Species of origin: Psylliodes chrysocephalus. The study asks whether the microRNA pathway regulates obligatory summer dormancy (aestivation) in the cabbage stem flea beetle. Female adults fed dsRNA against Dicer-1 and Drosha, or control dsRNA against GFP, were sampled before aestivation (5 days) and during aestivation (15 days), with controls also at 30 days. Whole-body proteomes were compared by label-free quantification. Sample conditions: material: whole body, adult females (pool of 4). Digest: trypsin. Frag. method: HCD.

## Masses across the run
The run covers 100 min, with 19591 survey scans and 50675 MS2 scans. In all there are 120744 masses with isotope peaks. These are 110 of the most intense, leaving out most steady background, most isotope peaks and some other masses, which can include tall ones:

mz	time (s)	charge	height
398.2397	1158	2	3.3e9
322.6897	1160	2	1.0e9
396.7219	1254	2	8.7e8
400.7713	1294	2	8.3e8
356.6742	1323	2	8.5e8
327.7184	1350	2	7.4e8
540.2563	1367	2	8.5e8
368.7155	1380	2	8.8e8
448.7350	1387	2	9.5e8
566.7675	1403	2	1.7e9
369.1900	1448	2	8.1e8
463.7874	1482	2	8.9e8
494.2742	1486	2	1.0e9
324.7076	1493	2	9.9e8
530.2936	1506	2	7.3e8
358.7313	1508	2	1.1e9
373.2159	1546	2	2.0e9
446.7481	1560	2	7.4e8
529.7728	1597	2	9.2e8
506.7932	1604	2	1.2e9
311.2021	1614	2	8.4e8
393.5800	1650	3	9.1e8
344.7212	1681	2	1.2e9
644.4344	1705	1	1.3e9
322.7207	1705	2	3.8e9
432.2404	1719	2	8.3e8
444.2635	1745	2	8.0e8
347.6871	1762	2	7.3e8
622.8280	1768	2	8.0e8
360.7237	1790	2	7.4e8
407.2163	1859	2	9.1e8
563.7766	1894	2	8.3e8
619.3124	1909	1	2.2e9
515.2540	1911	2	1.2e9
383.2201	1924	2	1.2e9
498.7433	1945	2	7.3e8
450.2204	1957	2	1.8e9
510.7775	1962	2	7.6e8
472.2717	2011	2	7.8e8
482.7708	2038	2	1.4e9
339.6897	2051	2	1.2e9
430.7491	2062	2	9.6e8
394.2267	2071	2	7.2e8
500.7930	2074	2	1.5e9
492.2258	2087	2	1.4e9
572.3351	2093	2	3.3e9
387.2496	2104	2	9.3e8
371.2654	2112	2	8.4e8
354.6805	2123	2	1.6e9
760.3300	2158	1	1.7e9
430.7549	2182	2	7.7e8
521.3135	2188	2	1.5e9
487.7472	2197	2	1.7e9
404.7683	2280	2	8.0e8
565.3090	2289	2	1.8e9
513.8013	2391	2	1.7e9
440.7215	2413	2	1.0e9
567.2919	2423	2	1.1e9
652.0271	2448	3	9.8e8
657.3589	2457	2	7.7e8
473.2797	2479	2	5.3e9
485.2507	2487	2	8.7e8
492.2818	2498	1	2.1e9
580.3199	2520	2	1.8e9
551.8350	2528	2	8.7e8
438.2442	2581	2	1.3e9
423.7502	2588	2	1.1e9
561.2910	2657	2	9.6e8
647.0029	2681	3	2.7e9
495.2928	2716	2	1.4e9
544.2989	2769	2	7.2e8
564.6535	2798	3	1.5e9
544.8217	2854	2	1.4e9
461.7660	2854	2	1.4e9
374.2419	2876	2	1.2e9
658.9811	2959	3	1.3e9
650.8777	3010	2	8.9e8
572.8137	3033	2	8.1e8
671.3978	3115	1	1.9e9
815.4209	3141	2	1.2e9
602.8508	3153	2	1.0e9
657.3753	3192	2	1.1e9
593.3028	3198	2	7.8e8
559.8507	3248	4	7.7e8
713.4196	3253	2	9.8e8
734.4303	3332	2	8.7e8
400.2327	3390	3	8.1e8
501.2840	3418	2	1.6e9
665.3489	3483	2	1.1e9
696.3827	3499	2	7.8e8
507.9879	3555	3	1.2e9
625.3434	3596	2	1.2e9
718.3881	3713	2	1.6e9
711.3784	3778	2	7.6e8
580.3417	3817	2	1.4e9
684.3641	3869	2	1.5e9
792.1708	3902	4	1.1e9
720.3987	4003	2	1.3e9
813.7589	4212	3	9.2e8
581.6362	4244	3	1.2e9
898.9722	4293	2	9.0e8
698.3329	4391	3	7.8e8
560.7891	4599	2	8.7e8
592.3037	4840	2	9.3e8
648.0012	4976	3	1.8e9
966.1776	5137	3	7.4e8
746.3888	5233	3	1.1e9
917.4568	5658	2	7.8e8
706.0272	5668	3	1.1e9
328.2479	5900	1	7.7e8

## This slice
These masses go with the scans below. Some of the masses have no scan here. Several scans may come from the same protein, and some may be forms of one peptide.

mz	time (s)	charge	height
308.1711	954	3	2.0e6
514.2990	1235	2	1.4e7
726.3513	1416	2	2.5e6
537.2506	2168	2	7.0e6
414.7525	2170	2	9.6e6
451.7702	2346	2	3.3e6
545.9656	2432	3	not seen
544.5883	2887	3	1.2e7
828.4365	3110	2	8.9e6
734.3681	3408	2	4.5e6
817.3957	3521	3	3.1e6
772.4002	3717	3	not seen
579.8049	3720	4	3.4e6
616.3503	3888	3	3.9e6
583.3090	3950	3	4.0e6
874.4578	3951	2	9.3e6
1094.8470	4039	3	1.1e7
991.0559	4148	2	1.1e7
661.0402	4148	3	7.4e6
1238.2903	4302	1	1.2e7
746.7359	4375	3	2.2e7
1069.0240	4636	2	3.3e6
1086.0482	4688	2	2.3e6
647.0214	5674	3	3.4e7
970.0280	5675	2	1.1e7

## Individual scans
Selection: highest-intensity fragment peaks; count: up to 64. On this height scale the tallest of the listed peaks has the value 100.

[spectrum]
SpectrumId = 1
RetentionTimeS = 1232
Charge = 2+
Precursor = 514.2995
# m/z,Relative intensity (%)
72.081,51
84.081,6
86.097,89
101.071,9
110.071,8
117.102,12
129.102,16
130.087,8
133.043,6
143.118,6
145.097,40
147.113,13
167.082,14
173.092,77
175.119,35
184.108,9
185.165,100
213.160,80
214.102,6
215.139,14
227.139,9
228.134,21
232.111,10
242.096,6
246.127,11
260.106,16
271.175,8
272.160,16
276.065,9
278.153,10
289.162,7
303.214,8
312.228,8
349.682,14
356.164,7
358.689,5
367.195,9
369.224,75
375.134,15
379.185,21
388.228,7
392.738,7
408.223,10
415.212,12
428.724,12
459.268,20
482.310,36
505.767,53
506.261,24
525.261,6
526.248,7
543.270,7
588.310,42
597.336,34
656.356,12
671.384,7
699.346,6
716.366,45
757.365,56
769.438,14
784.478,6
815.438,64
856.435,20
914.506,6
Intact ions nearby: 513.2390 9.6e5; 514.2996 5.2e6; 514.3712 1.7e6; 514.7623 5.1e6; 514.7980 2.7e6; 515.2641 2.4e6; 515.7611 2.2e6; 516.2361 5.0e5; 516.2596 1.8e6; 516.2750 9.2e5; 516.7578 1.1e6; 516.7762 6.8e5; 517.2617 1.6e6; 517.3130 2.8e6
Peptide call: IVVQEAVNR
How sure: 99%
Peak identities:
ion	m/z
immonium V	72.081
immonium L/I	86.097
immonium Q	101.071
y1	175.119
a2	185.165
b2	213.160
internal VQ	228.134
y2	289.162
b3	312.228
y6-H2O++	349.682
y6++	358.689
y3	388.228
y7++	408.223
y4	459.268
y5	588.310
y6-NH3	699.346
y6	716.366
y7	815.438
y8	914.506
Likely also present: TAVC[Carbamidomethyl]DIPPR (2+, m/z 514.76): b2 173.092, b3 272.160, y3 369.224, y4 482.310, y5 597.336, y6 757.365, y7 856.435

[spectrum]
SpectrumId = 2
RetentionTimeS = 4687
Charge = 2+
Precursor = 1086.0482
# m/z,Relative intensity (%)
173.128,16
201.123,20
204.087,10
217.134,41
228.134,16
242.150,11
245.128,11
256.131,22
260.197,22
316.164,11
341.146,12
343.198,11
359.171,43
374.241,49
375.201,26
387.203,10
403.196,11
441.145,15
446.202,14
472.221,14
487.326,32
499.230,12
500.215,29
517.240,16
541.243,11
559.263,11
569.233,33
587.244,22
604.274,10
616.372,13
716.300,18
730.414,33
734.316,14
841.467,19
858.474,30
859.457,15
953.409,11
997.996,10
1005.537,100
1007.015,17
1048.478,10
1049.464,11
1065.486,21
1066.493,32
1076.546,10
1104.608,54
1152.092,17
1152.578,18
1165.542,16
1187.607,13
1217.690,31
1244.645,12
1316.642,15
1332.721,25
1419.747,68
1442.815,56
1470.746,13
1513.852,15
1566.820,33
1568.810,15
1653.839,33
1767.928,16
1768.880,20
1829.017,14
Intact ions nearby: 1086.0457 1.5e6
Peptide call: TGPFNSFSDLVFQNEINLK with an M+1 precursor
How sure: 99%
Peak identities:
ion	m/z
internal PF-CO	217.134
a3	228.134
internal PF	245.128
b3	256.131
y2	260.197
internal PFN	359.171
y3	374.241
a4	375.201
b4	403.196
internal PFNS	446.202
y4	487.326
b5-H2O	499.230
b5-NH3	500.215
b5	517.240
b6-NH3	587.244
b6	604.274
y5	616.372
y6	730.414
b7-NH3	734.316
y7	858.474
b9	953.409
y17-NH3++	997.996
y8	1005.537
b10-H2O	1048.478
b10-NH3	1049.464
b10	1066.493
prec-H2O++	1076.546
y9	1104.608
b11	1165.542
y10	1217.690
y11	1332.721
y12	1419.747
y13	1566.820
y14	1653.839

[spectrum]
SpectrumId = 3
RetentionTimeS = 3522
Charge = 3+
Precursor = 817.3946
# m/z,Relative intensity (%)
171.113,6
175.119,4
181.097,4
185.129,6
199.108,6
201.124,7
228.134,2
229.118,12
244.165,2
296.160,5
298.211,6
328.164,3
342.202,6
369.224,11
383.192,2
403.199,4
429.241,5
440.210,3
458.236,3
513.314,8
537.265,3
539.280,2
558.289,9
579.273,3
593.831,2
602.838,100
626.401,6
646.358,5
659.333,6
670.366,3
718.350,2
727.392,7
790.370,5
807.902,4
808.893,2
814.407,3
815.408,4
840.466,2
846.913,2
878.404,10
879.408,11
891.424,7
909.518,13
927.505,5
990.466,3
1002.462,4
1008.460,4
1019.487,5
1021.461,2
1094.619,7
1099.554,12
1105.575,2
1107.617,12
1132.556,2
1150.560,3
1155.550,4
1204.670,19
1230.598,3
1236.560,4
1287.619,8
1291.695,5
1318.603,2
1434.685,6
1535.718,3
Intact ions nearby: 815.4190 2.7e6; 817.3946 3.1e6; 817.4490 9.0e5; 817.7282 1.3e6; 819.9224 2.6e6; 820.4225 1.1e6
Peptide call: STGKYPSWTFYIQTMTPDQAK
How sure: 90%
Peak identities:
ion	m/z
y2-NH3	201.124
b5	537.265
y5	558.289
y6	659.333
y7	790.370
y8	891.424
b9-H2O	990.466
y9-NH3	1002.462
b9	1008.460
y9	1019.487
y10	1132.556
b10	1155.550
b11	1318.603
Likely also present: VELSPPTPADIPQIR (2+, m/z 816.95): y1 175.119, b2 229.118, b3 342.202, y4 513.314, y8 909.518, y10 1107.617, y11 1204.670, y12 1291.695

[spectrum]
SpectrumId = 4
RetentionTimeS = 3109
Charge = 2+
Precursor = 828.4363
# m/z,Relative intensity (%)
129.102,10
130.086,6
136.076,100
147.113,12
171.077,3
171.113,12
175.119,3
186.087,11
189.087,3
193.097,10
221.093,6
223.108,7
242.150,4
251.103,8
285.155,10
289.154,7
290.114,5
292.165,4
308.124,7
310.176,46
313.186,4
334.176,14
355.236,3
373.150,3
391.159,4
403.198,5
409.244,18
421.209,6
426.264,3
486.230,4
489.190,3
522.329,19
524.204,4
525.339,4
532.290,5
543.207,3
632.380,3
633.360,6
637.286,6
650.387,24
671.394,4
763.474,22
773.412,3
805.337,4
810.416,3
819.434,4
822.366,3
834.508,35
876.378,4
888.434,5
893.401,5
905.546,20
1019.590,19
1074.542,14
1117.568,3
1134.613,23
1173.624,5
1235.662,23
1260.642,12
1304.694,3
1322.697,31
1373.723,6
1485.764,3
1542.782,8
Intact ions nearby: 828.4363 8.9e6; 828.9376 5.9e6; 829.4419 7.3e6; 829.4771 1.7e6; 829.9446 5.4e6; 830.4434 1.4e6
Peptide call: IGYSTDNAAIQLVYK
How sure: 99%
Peak identities:
ion	m/z
y1-H2O	129.102
y1-NH3	130.086
immonium Y	136.076
y1	147.113
internal ST-H2O	171.077
b2	171.113
internal NA	186.087
internal ST	189.087
internal GY-CO	193.097
internal GY	221.093
internal YS-CO	223.108
internal IQ	242.150
internal YS	251.103
internal GYS-H2O	290.114
y2-H2O	292.165
internal GYS	308.124
y2	310.176
internal AIQ	313.186
b3	334.176
internal IQL	355.236
b4-H2O	403.198
y3	409.244
b4	421.209
y4	522.329
y5-NH3	633.360
b6	637.286
y5	650.387
y6	763.474
b8-NH3	805.337
prec-H2O++	819.434
b8	822.366
y7	834.508
b9-NH3	876.378
b9	893.401
y8	905.546
y9	1019.590
y10	1134.613
y11	1235.662
y12-H2O	1304.694
y12	1322.697
y13	1485.764
y14	1542.782

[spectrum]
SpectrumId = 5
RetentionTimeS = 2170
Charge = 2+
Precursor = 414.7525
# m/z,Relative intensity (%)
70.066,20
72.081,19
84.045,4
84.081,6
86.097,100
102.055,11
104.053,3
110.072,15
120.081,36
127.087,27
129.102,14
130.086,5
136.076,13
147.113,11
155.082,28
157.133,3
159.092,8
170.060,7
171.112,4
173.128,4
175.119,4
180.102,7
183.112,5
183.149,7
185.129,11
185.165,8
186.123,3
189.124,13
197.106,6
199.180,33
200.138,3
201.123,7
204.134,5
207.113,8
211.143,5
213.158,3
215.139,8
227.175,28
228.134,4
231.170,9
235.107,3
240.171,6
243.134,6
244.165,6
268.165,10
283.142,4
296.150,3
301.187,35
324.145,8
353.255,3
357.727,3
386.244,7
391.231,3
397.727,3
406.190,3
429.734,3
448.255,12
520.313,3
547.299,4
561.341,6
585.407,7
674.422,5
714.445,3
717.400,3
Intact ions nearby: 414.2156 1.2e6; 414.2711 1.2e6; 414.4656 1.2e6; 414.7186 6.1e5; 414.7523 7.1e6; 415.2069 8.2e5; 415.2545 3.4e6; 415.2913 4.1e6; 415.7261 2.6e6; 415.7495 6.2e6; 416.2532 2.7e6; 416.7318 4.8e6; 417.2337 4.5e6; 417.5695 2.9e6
Peptide call: GPLLFPGK
How sure: 99%
Peak identities:
ion	m/z
immonium P	70.066
immonium K-NH3	84.081
immonium L/I	86.097
immonium F	120.081
a2	127.087
y1-H2O	129.102
y1-NH3	130.086
y1	147.113
b2	155.082
internal PL-CO	183.149
y2-H2O	186.123
internal LL-CO	199.180
y2	204.134
internal PL	211.143
internal LL	227.175
a3	240.171
b3	268.165
y3	301.187
y7++	386.244
y4	448.255
y5	561.341
y6	674.422

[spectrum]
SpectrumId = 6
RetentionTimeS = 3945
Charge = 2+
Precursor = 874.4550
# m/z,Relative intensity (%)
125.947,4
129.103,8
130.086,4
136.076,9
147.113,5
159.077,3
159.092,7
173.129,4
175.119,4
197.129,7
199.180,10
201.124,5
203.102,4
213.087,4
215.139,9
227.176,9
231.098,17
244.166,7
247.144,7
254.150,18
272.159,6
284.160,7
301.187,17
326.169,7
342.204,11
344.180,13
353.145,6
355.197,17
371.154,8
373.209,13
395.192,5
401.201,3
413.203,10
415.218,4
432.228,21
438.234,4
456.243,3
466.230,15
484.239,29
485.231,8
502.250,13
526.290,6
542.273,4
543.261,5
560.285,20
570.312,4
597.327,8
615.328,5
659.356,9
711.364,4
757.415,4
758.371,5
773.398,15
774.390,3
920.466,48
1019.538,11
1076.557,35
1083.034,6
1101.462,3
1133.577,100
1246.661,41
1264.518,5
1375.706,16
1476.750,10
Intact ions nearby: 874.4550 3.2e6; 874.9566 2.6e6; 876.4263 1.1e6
Peptide call: ASITELGGVFNVQMGPK
How sure: 99%
Peak identities:
ion	m/z
y1-H2O	129.103
y1-NH3	130.086
y1	147.113
b2	159.077
internal SI-CO	173.129
internal IT-H2O	197.129
internal SI	201.124
internal TE-CO	203.102
internal TE-H2O	213.087
internal IT	215.139
internal TE	231.098
y2	244.166
internal VF	247.144
b3-H2O	254.150
b3	272.159
y3-NH3	284.160
y3	301.187
internal ITE-H2O	326.169
internal ITE	344.180
b4-H2O	355.197
b4	373.209
internal TELG	401.201
y4	432.228
b5-H2O	484.239
b5	502.250
y5-NH3	543.261
y5	560.285
b6-H2O	597.327
y6	659.356
b8-H2O	711.364
y7	773.398
y8	920.466
y9	1019.538
y10	1076.557
y11	1133.577
y12	1246.661
y13	1375.706
y14	1476.750

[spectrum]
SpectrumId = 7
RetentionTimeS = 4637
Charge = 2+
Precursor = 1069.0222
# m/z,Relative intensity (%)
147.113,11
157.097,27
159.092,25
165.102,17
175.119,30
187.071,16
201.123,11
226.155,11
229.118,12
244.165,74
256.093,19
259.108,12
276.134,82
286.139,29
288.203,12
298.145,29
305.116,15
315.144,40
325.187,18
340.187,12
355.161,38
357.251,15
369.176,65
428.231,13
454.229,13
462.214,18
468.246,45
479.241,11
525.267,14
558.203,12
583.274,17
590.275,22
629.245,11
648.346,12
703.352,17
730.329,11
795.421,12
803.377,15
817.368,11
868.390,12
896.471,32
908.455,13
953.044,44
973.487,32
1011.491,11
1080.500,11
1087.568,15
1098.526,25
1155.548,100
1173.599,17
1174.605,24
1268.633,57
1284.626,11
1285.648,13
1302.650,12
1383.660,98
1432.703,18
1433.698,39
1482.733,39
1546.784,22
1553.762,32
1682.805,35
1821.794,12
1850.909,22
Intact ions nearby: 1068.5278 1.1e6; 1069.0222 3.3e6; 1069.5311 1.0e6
Peptide call: FQWQIMQ[Deamidated]SIGLSDEDIPK with an M+1 precursor
How sure: 90%
Peak identities:
ion	m/z
y1	147.113
immonium W	159.092
y2-H2O	226.155
y2	244.165
b2-NH3	259.108
b2	276.134
y3	357.251
internal WQI	428.231
b3	462.214
b4	590.275
b5	703.352
y7	803.377
b6-NH3	817.368
y9	973.487
y11	1173.599
y11 13C	1174.605
y12-H2O	1284.626
y12	1302.650
y13	1433.698
y14	1546.784

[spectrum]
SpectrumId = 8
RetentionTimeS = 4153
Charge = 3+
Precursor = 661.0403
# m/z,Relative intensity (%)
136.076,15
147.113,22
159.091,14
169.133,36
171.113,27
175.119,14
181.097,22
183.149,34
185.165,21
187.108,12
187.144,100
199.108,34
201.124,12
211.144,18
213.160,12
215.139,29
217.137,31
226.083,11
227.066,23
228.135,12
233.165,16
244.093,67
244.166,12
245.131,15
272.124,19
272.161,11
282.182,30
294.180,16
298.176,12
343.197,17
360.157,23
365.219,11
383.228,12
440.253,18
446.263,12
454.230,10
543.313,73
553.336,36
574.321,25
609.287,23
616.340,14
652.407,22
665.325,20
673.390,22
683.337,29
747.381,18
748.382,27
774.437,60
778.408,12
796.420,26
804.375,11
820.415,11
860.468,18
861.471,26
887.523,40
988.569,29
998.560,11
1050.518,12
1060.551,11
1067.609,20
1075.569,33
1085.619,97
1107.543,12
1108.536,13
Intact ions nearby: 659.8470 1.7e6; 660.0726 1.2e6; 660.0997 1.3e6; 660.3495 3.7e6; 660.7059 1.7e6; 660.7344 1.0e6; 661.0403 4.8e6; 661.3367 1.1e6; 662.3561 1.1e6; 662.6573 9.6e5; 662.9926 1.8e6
Peptide call: DQPIATGIVPTITVQEAVK with an M+1 precursor
How sure: 99%
Peak identities:
ion	m/z
y1	147.113
internal GI	171.113
internal PT-H2O	181.097
internal PI-CO	183.149
internal IV-CO	185.165
internal TI-CO	187.144
internal PT	199.108
internal TV	201.124
internal PI	211.144
internal IV	213.160
internal TI	215.139
b2-H2O	226.083
b2-NH3	227.066
internal VQ	228.135
b2	244.093
internal TGI	272.161
internal PIA	282.182
internal VPT	298.176
internal IATG	343.197
internal PIAT	383.228
internal PIATG	440.253
y4	446.263
b4	454.230
y10++	543.313
internal PIATGI	553.336
y5	574.321
b6-NH3	609.287
b7-H2O	665.325
y6	673.390
b7	683.337
y7	774.437
b8-H2O	778.408
b8	796.420
y8	887.523
y9	988.569
y10-H2O	1067.609
y10	1085.619

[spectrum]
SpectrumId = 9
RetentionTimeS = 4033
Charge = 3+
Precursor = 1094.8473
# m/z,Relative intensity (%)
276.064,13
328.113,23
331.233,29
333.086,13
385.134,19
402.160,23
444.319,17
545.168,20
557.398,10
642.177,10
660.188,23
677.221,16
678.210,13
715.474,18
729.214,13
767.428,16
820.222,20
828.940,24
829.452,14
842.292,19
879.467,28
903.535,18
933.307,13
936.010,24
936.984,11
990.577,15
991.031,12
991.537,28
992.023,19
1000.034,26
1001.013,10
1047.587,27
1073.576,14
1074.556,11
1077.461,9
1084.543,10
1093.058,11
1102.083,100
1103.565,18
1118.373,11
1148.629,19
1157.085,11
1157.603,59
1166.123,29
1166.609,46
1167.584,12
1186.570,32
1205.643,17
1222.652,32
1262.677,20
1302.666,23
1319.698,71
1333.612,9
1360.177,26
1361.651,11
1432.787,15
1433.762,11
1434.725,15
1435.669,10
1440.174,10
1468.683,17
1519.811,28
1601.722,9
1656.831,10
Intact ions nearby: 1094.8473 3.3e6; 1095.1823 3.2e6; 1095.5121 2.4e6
Peptide call: no peptide assigned

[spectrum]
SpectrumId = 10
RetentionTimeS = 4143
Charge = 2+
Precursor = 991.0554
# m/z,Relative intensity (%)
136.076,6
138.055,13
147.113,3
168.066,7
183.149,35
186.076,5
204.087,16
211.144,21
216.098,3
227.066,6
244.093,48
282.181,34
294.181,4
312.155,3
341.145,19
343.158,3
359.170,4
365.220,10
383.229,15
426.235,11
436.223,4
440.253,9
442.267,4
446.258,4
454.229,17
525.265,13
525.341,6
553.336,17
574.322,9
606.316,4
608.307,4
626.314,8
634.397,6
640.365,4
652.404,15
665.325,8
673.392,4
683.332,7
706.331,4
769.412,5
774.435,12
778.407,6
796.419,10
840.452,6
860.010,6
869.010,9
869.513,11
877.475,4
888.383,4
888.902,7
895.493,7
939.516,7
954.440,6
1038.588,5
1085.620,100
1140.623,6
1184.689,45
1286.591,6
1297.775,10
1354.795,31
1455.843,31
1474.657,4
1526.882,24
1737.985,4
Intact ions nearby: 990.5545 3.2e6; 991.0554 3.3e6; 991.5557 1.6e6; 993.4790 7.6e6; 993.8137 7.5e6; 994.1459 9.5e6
Peptide call: DQPIATGIVPTITVQEAVK with an M+1 precursor
How sure: 99%
Peak identities:
ion	m/z
y1	147.113
internal PI-CO	183.149
internal PI	211.144
a2	216.098
b2-NH3	227.066
b2	244.093
internal PIA	282.181
b3	341.145
internal PIAT	383.229
a4	426.235
b4-H2O	436.223
internal PIATG	440.253
internal ITVQ	442.267
y4	446.258
b4	454.229
b5	525.265
internal PIATGI	553.336
y5	574.322
b6-H2O	608.307
b6	626.314
internal PTITVQ	640.365
b7-H2O	665.325
y6	673.392
b7	683.332
y7	774.435
b8-H2O	778.407
b8	796.419
y17-H2O++	860.010
y17++	869.010
y8-H2O	869.513
b9-H2O	877.475
b9	895.493
y10	1085.620
y11	1184.689
y12	1297.775
y13	1354.795
y14	1455.843
y15	1526.882

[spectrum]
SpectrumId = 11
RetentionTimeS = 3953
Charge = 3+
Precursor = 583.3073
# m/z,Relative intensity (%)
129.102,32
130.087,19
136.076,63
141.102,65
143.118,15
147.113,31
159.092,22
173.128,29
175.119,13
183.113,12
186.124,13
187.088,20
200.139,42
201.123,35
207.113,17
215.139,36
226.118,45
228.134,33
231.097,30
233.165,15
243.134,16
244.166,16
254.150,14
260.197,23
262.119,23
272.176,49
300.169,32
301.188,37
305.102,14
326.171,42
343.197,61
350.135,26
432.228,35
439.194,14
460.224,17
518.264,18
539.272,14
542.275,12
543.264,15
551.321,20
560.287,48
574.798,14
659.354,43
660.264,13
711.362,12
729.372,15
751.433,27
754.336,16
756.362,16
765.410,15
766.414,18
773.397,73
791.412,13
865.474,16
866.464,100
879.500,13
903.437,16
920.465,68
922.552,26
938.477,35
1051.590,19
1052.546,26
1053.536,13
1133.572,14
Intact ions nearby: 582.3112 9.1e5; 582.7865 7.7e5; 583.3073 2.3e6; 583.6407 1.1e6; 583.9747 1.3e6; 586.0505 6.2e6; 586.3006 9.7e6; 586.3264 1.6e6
Same neutral mass as scan 6, at another charge and at about the same time. Recurring here: that scan's y2, y3, y4, y5, y6, y7, y8 and y11.
Peptide call: ASITELGGVFNVQMGPK
How sure: 99%
Peak identities:
ion	m/z
y1-H2O	129.102
y1-NH3	130.087
y1	147.113
internal LGG	228.134
y2	244.166
b3-H2O	254.150
y3	301.188
y4	432.228
y5-NH3	543.264
y5	560.287
y6	659.354
b8-H2O	711.362
b8	729.372
y7-NH3	756.362
y7	773.397
y8-NH3	903.437
y8	920.465
y11	1133.572
Likely also present: LWDSLGSFIK (2+, m/z 583.31): y2 260.197, b2 300.169, y5 551.321, y7 751.433, y8 866.464, y9 1052.546

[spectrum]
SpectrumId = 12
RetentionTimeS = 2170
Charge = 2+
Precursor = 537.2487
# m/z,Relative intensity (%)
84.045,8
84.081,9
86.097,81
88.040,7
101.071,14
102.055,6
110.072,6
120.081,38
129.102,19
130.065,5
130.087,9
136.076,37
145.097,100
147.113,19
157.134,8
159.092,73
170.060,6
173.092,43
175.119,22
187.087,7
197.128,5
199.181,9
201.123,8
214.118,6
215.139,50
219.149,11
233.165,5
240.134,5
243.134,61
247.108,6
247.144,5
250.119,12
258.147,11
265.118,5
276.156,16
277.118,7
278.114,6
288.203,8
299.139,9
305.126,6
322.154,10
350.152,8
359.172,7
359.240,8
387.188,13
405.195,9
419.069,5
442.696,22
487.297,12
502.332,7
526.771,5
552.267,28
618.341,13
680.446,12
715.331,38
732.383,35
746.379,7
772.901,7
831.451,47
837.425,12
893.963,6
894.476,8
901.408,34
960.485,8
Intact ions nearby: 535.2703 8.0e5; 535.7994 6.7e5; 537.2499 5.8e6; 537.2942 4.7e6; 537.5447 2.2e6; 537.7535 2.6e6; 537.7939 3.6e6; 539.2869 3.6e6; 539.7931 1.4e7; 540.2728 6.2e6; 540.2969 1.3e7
Peptide call: TAWYFEEK
How sure: 99%
Peak identities:
ion	m/z
immonium E-H2O	84.045
immonium K-NH3	84.081
immonium E	102.055
immonium F	120.081
y1-H2O	129.102
y1-NH3	130.087
immonium Y	136.076
a2	145.097
y1	147.113
immonium W	159.092
b2	173.092
y2-H2O	258.147
y2	276.156
internal FE	277.118
internal WY-CO	322.154
internal WY	350.152
b3	359.172
y3-H2O	387.188
y3	405.195
y6-NH3++	442.696
y4	552.267
y5	715.331
y6	901.408

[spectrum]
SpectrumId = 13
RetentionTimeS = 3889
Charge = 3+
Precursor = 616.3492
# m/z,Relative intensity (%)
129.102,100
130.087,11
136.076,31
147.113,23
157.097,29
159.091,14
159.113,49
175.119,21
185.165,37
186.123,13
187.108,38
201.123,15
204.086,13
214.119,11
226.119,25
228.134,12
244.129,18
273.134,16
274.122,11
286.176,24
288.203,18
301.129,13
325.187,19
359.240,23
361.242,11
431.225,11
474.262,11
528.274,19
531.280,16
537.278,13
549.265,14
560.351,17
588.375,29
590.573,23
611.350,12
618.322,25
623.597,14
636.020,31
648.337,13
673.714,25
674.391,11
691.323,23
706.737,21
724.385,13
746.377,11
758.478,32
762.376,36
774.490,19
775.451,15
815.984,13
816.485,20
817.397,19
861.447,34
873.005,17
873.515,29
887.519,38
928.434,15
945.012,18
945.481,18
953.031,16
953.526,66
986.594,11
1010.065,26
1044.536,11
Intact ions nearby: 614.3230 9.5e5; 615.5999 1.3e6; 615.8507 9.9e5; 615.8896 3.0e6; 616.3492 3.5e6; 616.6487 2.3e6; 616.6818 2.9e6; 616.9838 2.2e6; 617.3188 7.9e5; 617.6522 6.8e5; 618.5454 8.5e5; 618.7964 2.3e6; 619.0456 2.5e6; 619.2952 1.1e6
Peptide call: KSDFAVNVVEGLGGLTLK
How sure: 99%
Peak identities:
ion	m/z
y1-H2O	129.102
y1-NH3	130.087
y1	147.113
internal GLG	228.134
y6-NH3++	286.176
y3	361.242
b8++	431.225
b5	549.265
y6	588.375
b6	648.337
y8	758.478
b7	762.376
b8	861.447
y9	887.519
y10	986.594

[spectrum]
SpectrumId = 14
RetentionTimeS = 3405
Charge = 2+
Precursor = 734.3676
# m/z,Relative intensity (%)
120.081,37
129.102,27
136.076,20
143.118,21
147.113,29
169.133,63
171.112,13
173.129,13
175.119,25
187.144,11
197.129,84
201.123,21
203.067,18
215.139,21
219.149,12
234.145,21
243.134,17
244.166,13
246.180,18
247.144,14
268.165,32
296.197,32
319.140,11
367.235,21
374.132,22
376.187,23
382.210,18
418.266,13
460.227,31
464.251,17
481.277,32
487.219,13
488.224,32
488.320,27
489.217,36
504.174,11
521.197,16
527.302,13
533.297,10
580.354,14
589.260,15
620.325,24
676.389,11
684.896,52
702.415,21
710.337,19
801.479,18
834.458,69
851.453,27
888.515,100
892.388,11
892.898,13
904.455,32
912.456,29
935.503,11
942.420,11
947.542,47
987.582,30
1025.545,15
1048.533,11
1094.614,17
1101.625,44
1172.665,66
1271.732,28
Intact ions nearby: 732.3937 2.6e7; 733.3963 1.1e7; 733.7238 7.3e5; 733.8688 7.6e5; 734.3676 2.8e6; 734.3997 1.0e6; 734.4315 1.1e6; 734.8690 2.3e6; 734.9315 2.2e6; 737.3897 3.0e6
Peptide call: SDGNFLTLSDAISK
How sure: 99%
Peak identities:
ion	m/z
immonium F	120.081
y1-H2O	129.102
y1	147.113
b2	203.067
y2	234.145
internal GNF	319.140
b4	374.132
y4	418.266
b5-NH3	504.174
b5	521.197
y5	533.297
y6	620.325
y8	834.458
y9	947.542
y10	1094.614
Likely also present: VPVANVSVVDLTVR (2+, m/z 734.43): y1 175.119, b2 197.129, b3 296.197, b4 367.235, b5 481.277, y4 488.320, y6 702.415, y7 801.479, y8 888.515, y9 987.582, y10 1101.625, y11 1172.665, y12 1271.732

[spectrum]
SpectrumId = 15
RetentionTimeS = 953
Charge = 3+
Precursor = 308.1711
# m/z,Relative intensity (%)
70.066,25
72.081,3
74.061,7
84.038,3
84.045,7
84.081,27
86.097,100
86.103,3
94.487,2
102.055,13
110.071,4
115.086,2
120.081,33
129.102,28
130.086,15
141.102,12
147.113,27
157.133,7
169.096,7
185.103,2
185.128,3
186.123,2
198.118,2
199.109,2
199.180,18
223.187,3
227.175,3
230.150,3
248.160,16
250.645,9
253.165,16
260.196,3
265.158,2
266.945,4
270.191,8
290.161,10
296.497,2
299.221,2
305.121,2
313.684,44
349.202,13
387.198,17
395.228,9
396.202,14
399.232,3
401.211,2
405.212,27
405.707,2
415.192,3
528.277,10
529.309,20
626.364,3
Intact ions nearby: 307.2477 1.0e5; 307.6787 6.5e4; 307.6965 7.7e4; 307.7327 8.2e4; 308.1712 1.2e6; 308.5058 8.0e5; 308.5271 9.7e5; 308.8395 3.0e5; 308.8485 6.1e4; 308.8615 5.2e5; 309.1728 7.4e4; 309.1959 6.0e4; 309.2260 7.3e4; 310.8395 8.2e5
Peptide call: LNAQTFTK
How sure: 35%
Peak identities:
ion	m/z
y1++	74.061
immonium Q-NH3	84.045
immonium K-NH3	84.081
immonium L/I	86.097
immonium F	120.081
y1-H2O	129.102
y1-NH3	130.086
y1	147.113
y3++	198.118
y2-H2O	230.150
y2	248.160
y3	395.228
y7-H2O++	396.202
y7++	405.212
internal NAQT	415.192
b5	528.277

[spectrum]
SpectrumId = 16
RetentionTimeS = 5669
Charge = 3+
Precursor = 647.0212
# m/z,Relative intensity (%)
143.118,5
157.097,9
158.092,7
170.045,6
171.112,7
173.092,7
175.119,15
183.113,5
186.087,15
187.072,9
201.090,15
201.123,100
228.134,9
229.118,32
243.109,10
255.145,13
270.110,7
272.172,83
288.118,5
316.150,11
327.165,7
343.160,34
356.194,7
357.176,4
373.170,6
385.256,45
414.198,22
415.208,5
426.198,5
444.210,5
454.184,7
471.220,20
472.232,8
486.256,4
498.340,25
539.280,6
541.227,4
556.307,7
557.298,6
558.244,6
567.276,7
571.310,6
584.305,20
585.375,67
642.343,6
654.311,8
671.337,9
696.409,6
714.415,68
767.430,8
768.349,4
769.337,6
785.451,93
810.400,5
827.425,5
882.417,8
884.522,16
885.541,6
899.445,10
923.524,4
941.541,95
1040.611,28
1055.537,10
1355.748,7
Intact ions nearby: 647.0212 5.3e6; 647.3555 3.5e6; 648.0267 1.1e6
Peptide call: DINAGISDIVGVAESLIPR
How sure: 99%
Peak identities:
ion	m/z
internal GI-CO	143.118
internal VG	157.097
y1-NH3	158.092
internal GI	171.112
y1	175.119
internal NA	186.087
a2	201.123
internal IN	228.134
b2	229.118
internal NAG	243.109
y2-NH3	255.145
internal AES-H2O	270.110
y2	272.172
internal AES	288.118
internal ISD	316.150
b3	343.160
internal INAG	356.194
internal GVAE	357.176
internal GISD	373.170
y3	385.256
b4	414.198
b5	471.220
y4	498.340
a6	556.307
b6-NH3	567.276
b6	584.305
y5	585.375
b7-NH3	654.311
b7	671.337
y6-H2O	696.409
y6	714.415
b8-H2O	768.349
b8-NH3	769.337
y7	785.451
b9-NH3	882.417
y8	884.522
b9	899.445
y9-H2O	923.524
y9	941.541
y10	1040.611
b11	1055.537
y13	1355.748

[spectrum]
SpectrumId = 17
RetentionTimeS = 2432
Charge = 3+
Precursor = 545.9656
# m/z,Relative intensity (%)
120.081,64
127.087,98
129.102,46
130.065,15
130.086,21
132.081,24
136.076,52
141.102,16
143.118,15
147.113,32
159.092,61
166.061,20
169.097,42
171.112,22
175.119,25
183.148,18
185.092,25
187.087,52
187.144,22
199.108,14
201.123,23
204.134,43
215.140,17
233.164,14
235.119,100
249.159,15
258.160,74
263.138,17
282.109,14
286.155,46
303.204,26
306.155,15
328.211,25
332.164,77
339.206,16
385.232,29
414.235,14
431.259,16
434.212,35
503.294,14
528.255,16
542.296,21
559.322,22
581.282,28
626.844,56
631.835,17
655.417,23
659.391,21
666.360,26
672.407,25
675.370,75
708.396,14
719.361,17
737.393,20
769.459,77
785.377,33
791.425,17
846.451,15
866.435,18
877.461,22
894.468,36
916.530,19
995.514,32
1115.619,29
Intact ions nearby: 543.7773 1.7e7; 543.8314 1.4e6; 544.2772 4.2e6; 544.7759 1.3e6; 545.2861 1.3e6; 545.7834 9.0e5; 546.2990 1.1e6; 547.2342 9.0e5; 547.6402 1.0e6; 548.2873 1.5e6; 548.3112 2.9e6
Peptide call: VWPHAQFPLQQVGK with an M+1 precursor
How sure: 99%
Peak identities:
ion	m/z
immonium F	120.081
y1-H2O	129.102
y1-NH3	130.086
y1	147.113
immonium W	159.092
y2	204.134
a2	258.160
b2	286.155
y3	303.204
internal PHA	306.155
y7++	385.232
y4-NH3	414.235
y4	431.259
internal PHAQ	434.212
y5-NH3	542.296
y5	559.322
internal PHAQF	581.282
y11++	626.844
y6	672.407
y12++	675.370
b6	719.361
y7	769.459
b7	866.435
y8	916.530
y10	1115.619

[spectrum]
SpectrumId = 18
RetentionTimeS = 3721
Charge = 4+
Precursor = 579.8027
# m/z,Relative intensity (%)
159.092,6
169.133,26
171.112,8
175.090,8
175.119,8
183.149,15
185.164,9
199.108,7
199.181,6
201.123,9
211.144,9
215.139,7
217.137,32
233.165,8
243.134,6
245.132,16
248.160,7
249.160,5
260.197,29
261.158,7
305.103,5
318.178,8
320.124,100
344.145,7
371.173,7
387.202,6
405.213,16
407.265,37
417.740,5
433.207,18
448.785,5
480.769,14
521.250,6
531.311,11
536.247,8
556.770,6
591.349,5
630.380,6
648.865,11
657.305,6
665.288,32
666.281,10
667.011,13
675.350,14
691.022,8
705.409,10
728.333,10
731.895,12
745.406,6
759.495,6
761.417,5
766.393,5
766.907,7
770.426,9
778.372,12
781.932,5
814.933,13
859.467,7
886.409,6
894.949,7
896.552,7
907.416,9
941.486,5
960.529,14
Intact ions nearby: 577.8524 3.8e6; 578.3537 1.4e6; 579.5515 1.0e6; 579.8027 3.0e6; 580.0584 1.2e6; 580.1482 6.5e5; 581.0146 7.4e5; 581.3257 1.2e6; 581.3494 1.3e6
Peptide call: IMAPIC[Carbamidomethyl]PHVAEHVWELIGNK with an M+2 precursor
How sure: 90%
Peak identities:
ion	m/z
immonium W	159.092
a2	217.137
b2	245.132
y2	261.158
y3	318.178
y17+++	667.011
y14++	814.933
y7	859.467
y15++	894.949
Likely also present: RYSEELELDDAVHTAILTLK (4+, m/z 579.81): y2 260.197, b4 536.247, b5 665.288, y7 759.495, b6 778.372, y8 896.552, b7 907.416

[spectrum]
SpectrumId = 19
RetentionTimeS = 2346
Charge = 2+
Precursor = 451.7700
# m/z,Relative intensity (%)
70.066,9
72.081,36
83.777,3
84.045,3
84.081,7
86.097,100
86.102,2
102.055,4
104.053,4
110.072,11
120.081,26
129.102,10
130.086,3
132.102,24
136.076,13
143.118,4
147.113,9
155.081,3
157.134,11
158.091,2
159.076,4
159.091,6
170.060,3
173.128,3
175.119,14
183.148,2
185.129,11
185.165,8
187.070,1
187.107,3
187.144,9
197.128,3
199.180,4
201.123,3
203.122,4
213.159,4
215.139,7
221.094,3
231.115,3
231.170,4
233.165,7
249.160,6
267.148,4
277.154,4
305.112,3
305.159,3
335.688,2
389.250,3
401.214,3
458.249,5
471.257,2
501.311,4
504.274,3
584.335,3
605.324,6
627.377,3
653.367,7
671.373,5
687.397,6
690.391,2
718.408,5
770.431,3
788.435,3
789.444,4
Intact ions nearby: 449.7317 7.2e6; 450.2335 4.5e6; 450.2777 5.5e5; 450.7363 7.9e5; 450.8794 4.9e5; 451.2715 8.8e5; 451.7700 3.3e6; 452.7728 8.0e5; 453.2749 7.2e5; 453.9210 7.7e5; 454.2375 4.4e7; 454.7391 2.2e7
Peptide call: IALTDLTR
How sure: 99%
Peak identities:
ion	m/z
immonium L/I	86.097
a2	157.134
y1-NH3	158.091
y1	175.119
b2	185.129
y3	389.250
y4	504.274
y5	605.324
y6	718.408
y7	789.444

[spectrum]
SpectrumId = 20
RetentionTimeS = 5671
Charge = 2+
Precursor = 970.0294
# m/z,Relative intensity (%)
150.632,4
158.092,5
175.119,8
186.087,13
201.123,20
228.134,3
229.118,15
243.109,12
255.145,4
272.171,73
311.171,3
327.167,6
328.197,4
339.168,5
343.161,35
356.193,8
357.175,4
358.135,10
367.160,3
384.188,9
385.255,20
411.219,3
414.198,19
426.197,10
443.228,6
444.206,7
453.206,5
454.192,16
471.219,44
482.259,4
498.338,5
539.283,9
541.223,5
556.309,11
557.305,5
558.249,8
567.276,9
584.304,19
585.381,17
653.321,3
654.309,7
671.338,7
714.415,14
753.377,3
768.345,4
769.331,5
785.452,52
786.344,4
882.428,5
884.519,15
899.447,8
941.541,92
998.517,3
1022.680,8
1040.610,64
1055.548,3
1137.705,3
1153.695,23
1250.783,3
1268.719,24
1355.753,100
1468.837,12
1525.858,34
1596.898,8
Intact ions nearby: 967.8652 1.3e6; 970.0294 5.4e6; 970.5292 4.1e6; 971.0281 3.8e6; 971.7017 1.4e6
Same neutral mass as scan 16, in a different charge state and at about the same time. The peaks in common include scan 16's y3, y4, y6, y7, y8, y9, y10 and y13.
Peptide call: DINAGISDIVGVAESLIPR
How sure: 99%
Peak identities:
ion	m/z
y1-NH3	158.092
y1	175.119
internal NA	186.087
a2	201.123
internal IN	228.134
b2	229.118
internal NAG	243.109
y2-NH3	255.145
y2	272.171
b3	343.161
internal INAG	356.193
internal GVAE	357.175
y3	385.255
b4	414.198
a5	443.228
b5-H2O	453.206
b5-NH3	454.192
b5	471.219
y4	498.338
a6	556.309
b6-NH3	567.276
b6	584.304
b7-H2O	653.321
b7-NH3	654.309
b7	671.338
y6	714.415
b8-H2O	768.345
b8-NH3	769.331
y7	785.452
b9-NH3	882.428
y8	884.519
b9	899.447
y9	941.541
b10	998.517
y10	1040.610
y11	1153.695
y12	1268.719
y13	1355.753
y14	1468.837
y15	1525.858
y16	1596.898

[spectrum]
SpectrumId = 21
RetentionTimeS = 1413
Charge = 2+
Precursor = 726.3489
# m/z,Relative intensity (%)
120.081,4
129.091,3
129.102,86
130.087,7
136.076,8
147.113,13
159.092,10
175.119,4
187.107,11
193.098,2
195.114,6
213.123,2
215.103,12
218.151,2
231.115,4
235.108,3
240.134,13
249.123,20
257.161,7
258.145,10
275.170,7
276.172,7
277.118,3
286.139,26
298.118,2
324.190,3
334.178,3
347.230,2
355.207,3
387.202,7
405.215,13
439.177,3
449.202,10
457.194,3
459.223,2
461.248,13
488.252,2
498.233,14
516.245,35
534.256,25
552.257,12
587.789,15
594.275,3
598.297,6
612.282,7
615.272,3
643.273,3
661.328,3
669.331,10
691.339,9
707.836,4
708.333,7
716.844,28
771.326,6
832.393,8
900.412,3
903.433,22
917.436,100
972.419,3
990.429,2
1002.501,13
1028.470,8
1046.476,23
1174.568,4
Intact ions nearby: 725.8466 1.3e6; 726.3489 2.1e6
Peptide call: not identified

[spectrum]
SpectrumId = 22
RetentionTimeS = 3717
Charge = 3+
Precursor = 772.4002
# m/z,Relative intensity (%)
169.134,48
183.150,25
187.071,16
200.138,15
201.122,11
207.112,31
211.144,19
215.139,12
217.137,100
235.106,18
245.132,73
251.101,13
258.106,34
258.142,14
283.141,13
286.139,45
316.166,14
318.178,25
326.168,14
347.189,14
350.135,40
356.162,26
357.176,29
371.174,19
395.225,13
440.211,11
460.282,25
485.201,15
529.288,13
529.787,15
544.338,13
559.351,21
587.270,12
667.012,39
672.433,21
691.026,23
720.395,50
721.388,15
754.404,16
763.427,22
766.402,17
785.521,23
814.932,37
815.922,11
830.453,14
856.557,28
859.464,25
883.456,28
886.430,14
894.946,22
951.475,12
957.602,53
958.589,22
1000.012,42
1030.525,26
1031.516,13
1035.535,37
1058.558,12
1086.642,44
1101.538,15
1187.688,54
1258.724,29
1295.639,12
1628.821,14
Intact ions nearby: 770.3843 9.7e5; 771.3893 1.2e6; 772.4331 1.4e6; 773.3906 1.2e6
Peptide call: IMAPIC[Carbamidomethyl]PHVAEHVWELIGNK with an M+1 precursor
How sure: 90%
Peak identities:
ion	m/z
a2	217.137
b2	245.132
b3	316.166
y3	318.178
internal PIC[Carbamidomethyl]	371.174
y5	544.338
y17+++	667.012
y13++	766.402
y14++	814.932
y7	859.464
y15-NH3++	886.430
y15++	894.946
y16++	951.475
y17++	1000.012
y18++	1035.535

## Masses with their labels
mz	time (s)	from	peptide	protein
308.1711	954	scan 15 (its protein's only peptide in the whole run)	LNAQTFTK (only a guess)	DUF4371 domain-containing protein (A0A9P0G953), if the peptide is right (rests on one peptide)
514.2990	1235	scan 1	IVVQEAVNR	Uncharacterized protein (A0A9P0D0B8)
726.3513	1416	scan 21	unassigned	-
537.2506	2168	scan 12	TAWYFEEK	Eukaryotic translation initiation factor 2 subunit 1 (A0A9P0G7B4)
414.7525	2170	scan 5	GPLLFPGK	Thioredoxin domain-containing protein (A0A9P0CTP0)
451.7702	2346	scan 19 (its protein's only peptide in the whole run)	IALTDLTR	Ig-like domain-containing protein (A0A9P0GJT4) (rests on one peptide)
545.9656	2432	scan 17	VWPHAQFPLQQVGK with an M+1 precursor	Catalase (A0A9P0CLA0)
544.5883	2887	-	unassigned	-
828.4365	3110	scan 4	IGYSTDNAAIQLVYK	Catalase (A0A9P0CLA0)
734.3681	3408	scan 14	SDGNFLTLSDAISK	leucine--tRNA ligase (A0A9P0G3V0)
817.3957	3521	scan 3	STGKYPSWTFYIQTMTPDQAK	Catalase (A0A9P0CLA0)
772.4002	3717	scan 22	IMAPIC[Carbamidomethyl]PHVAEHVWELIGNK with an M+1 precursor	leucine--tRNA ligase (A0A9P0G3V0)
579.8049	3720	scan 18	IMAPIC[Carbamidomethyl]PHVAEHVWELIGNK with an M+2 precursor	leucine--tRNA ligase (A0A9P0G3V0)
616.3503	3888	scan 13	KSDFAVNVVEGLGGLTLK	Uncharacterized protein (A0A9P0D0B8)
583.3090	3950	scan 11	ASITELGGVFNVQMGPK	Eukaryotic translation initiation factor 2 subunit 1 (A0A9P0G7B4)
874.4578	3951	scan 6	ASITELGGVFNVQMGPK	Eukaryotic translation initiation factor 2 subunit 1 (A0A9P0G7B4)
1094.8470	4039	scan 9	unassigned	-
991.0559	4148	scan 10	DQPIATGIVPTITVQEAVK with an M+1 precursor	Uncharacterized protein (A0A9P0D0B8)
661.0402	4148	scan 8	DQPIATGIVPTITVQEAVK with an M+1 precursor	Uncharacterized protein (A0A9P0D0B8)
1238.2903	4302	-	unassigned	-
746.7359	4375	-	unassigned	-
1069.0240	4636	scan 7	FQWQIMQ[Deamidated]SIGLSDEDIPK with an M+1 precursor	leucine--tRNA ligase (A0A9P0G3V0)
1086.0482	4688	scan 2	TGPFNSFSDLVFQNEINLK with an M+1 precursor	leucine--tRNA ligase (A0A9P0G3V0)
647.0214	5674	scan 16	DINAGISDIVGVAESLIPR	Uncharacterized protein (A0A9P0D0B8)
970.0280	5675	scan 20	DINAGISDIVGVAESLIPR	Uncharacterized protein (A0A9P0D0B8)

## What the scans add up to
- Scans 1, 8, 10, 13, 16 and 20: 4 peptides of Uncharacterized protein (PSYICH_LOCUS9767, A0A9P0D0B8). These scans cover residues 27-45, 76-103 and 202-219 of its 224 residues.
- Scans 2, 7, 14, 18 and 22: 4 peptides of leucine--tRNA ligase (PSYICH_LOCUS138, A0A9P0G3V0). These scans cover residues 155-172, 720-733, 786-804 and 858-877 of its 1176 residues.
- Scans 3, 4 and 17: 3 peptides of Catalase (PSYICH_LOCUS2664, A0A9P0CLA0). These scans cover residues 31-45, 281-301 and 313-326 of its 516 residues.
- Scans 6, 11 and 12: 2 peptides of Eukaryotic translation initiation factor 2 subunit 1 (PSYICH_LOCUS557, A0A9P0G7B4). These scans cover residues 133-140 and 259-275 of its 332 residues.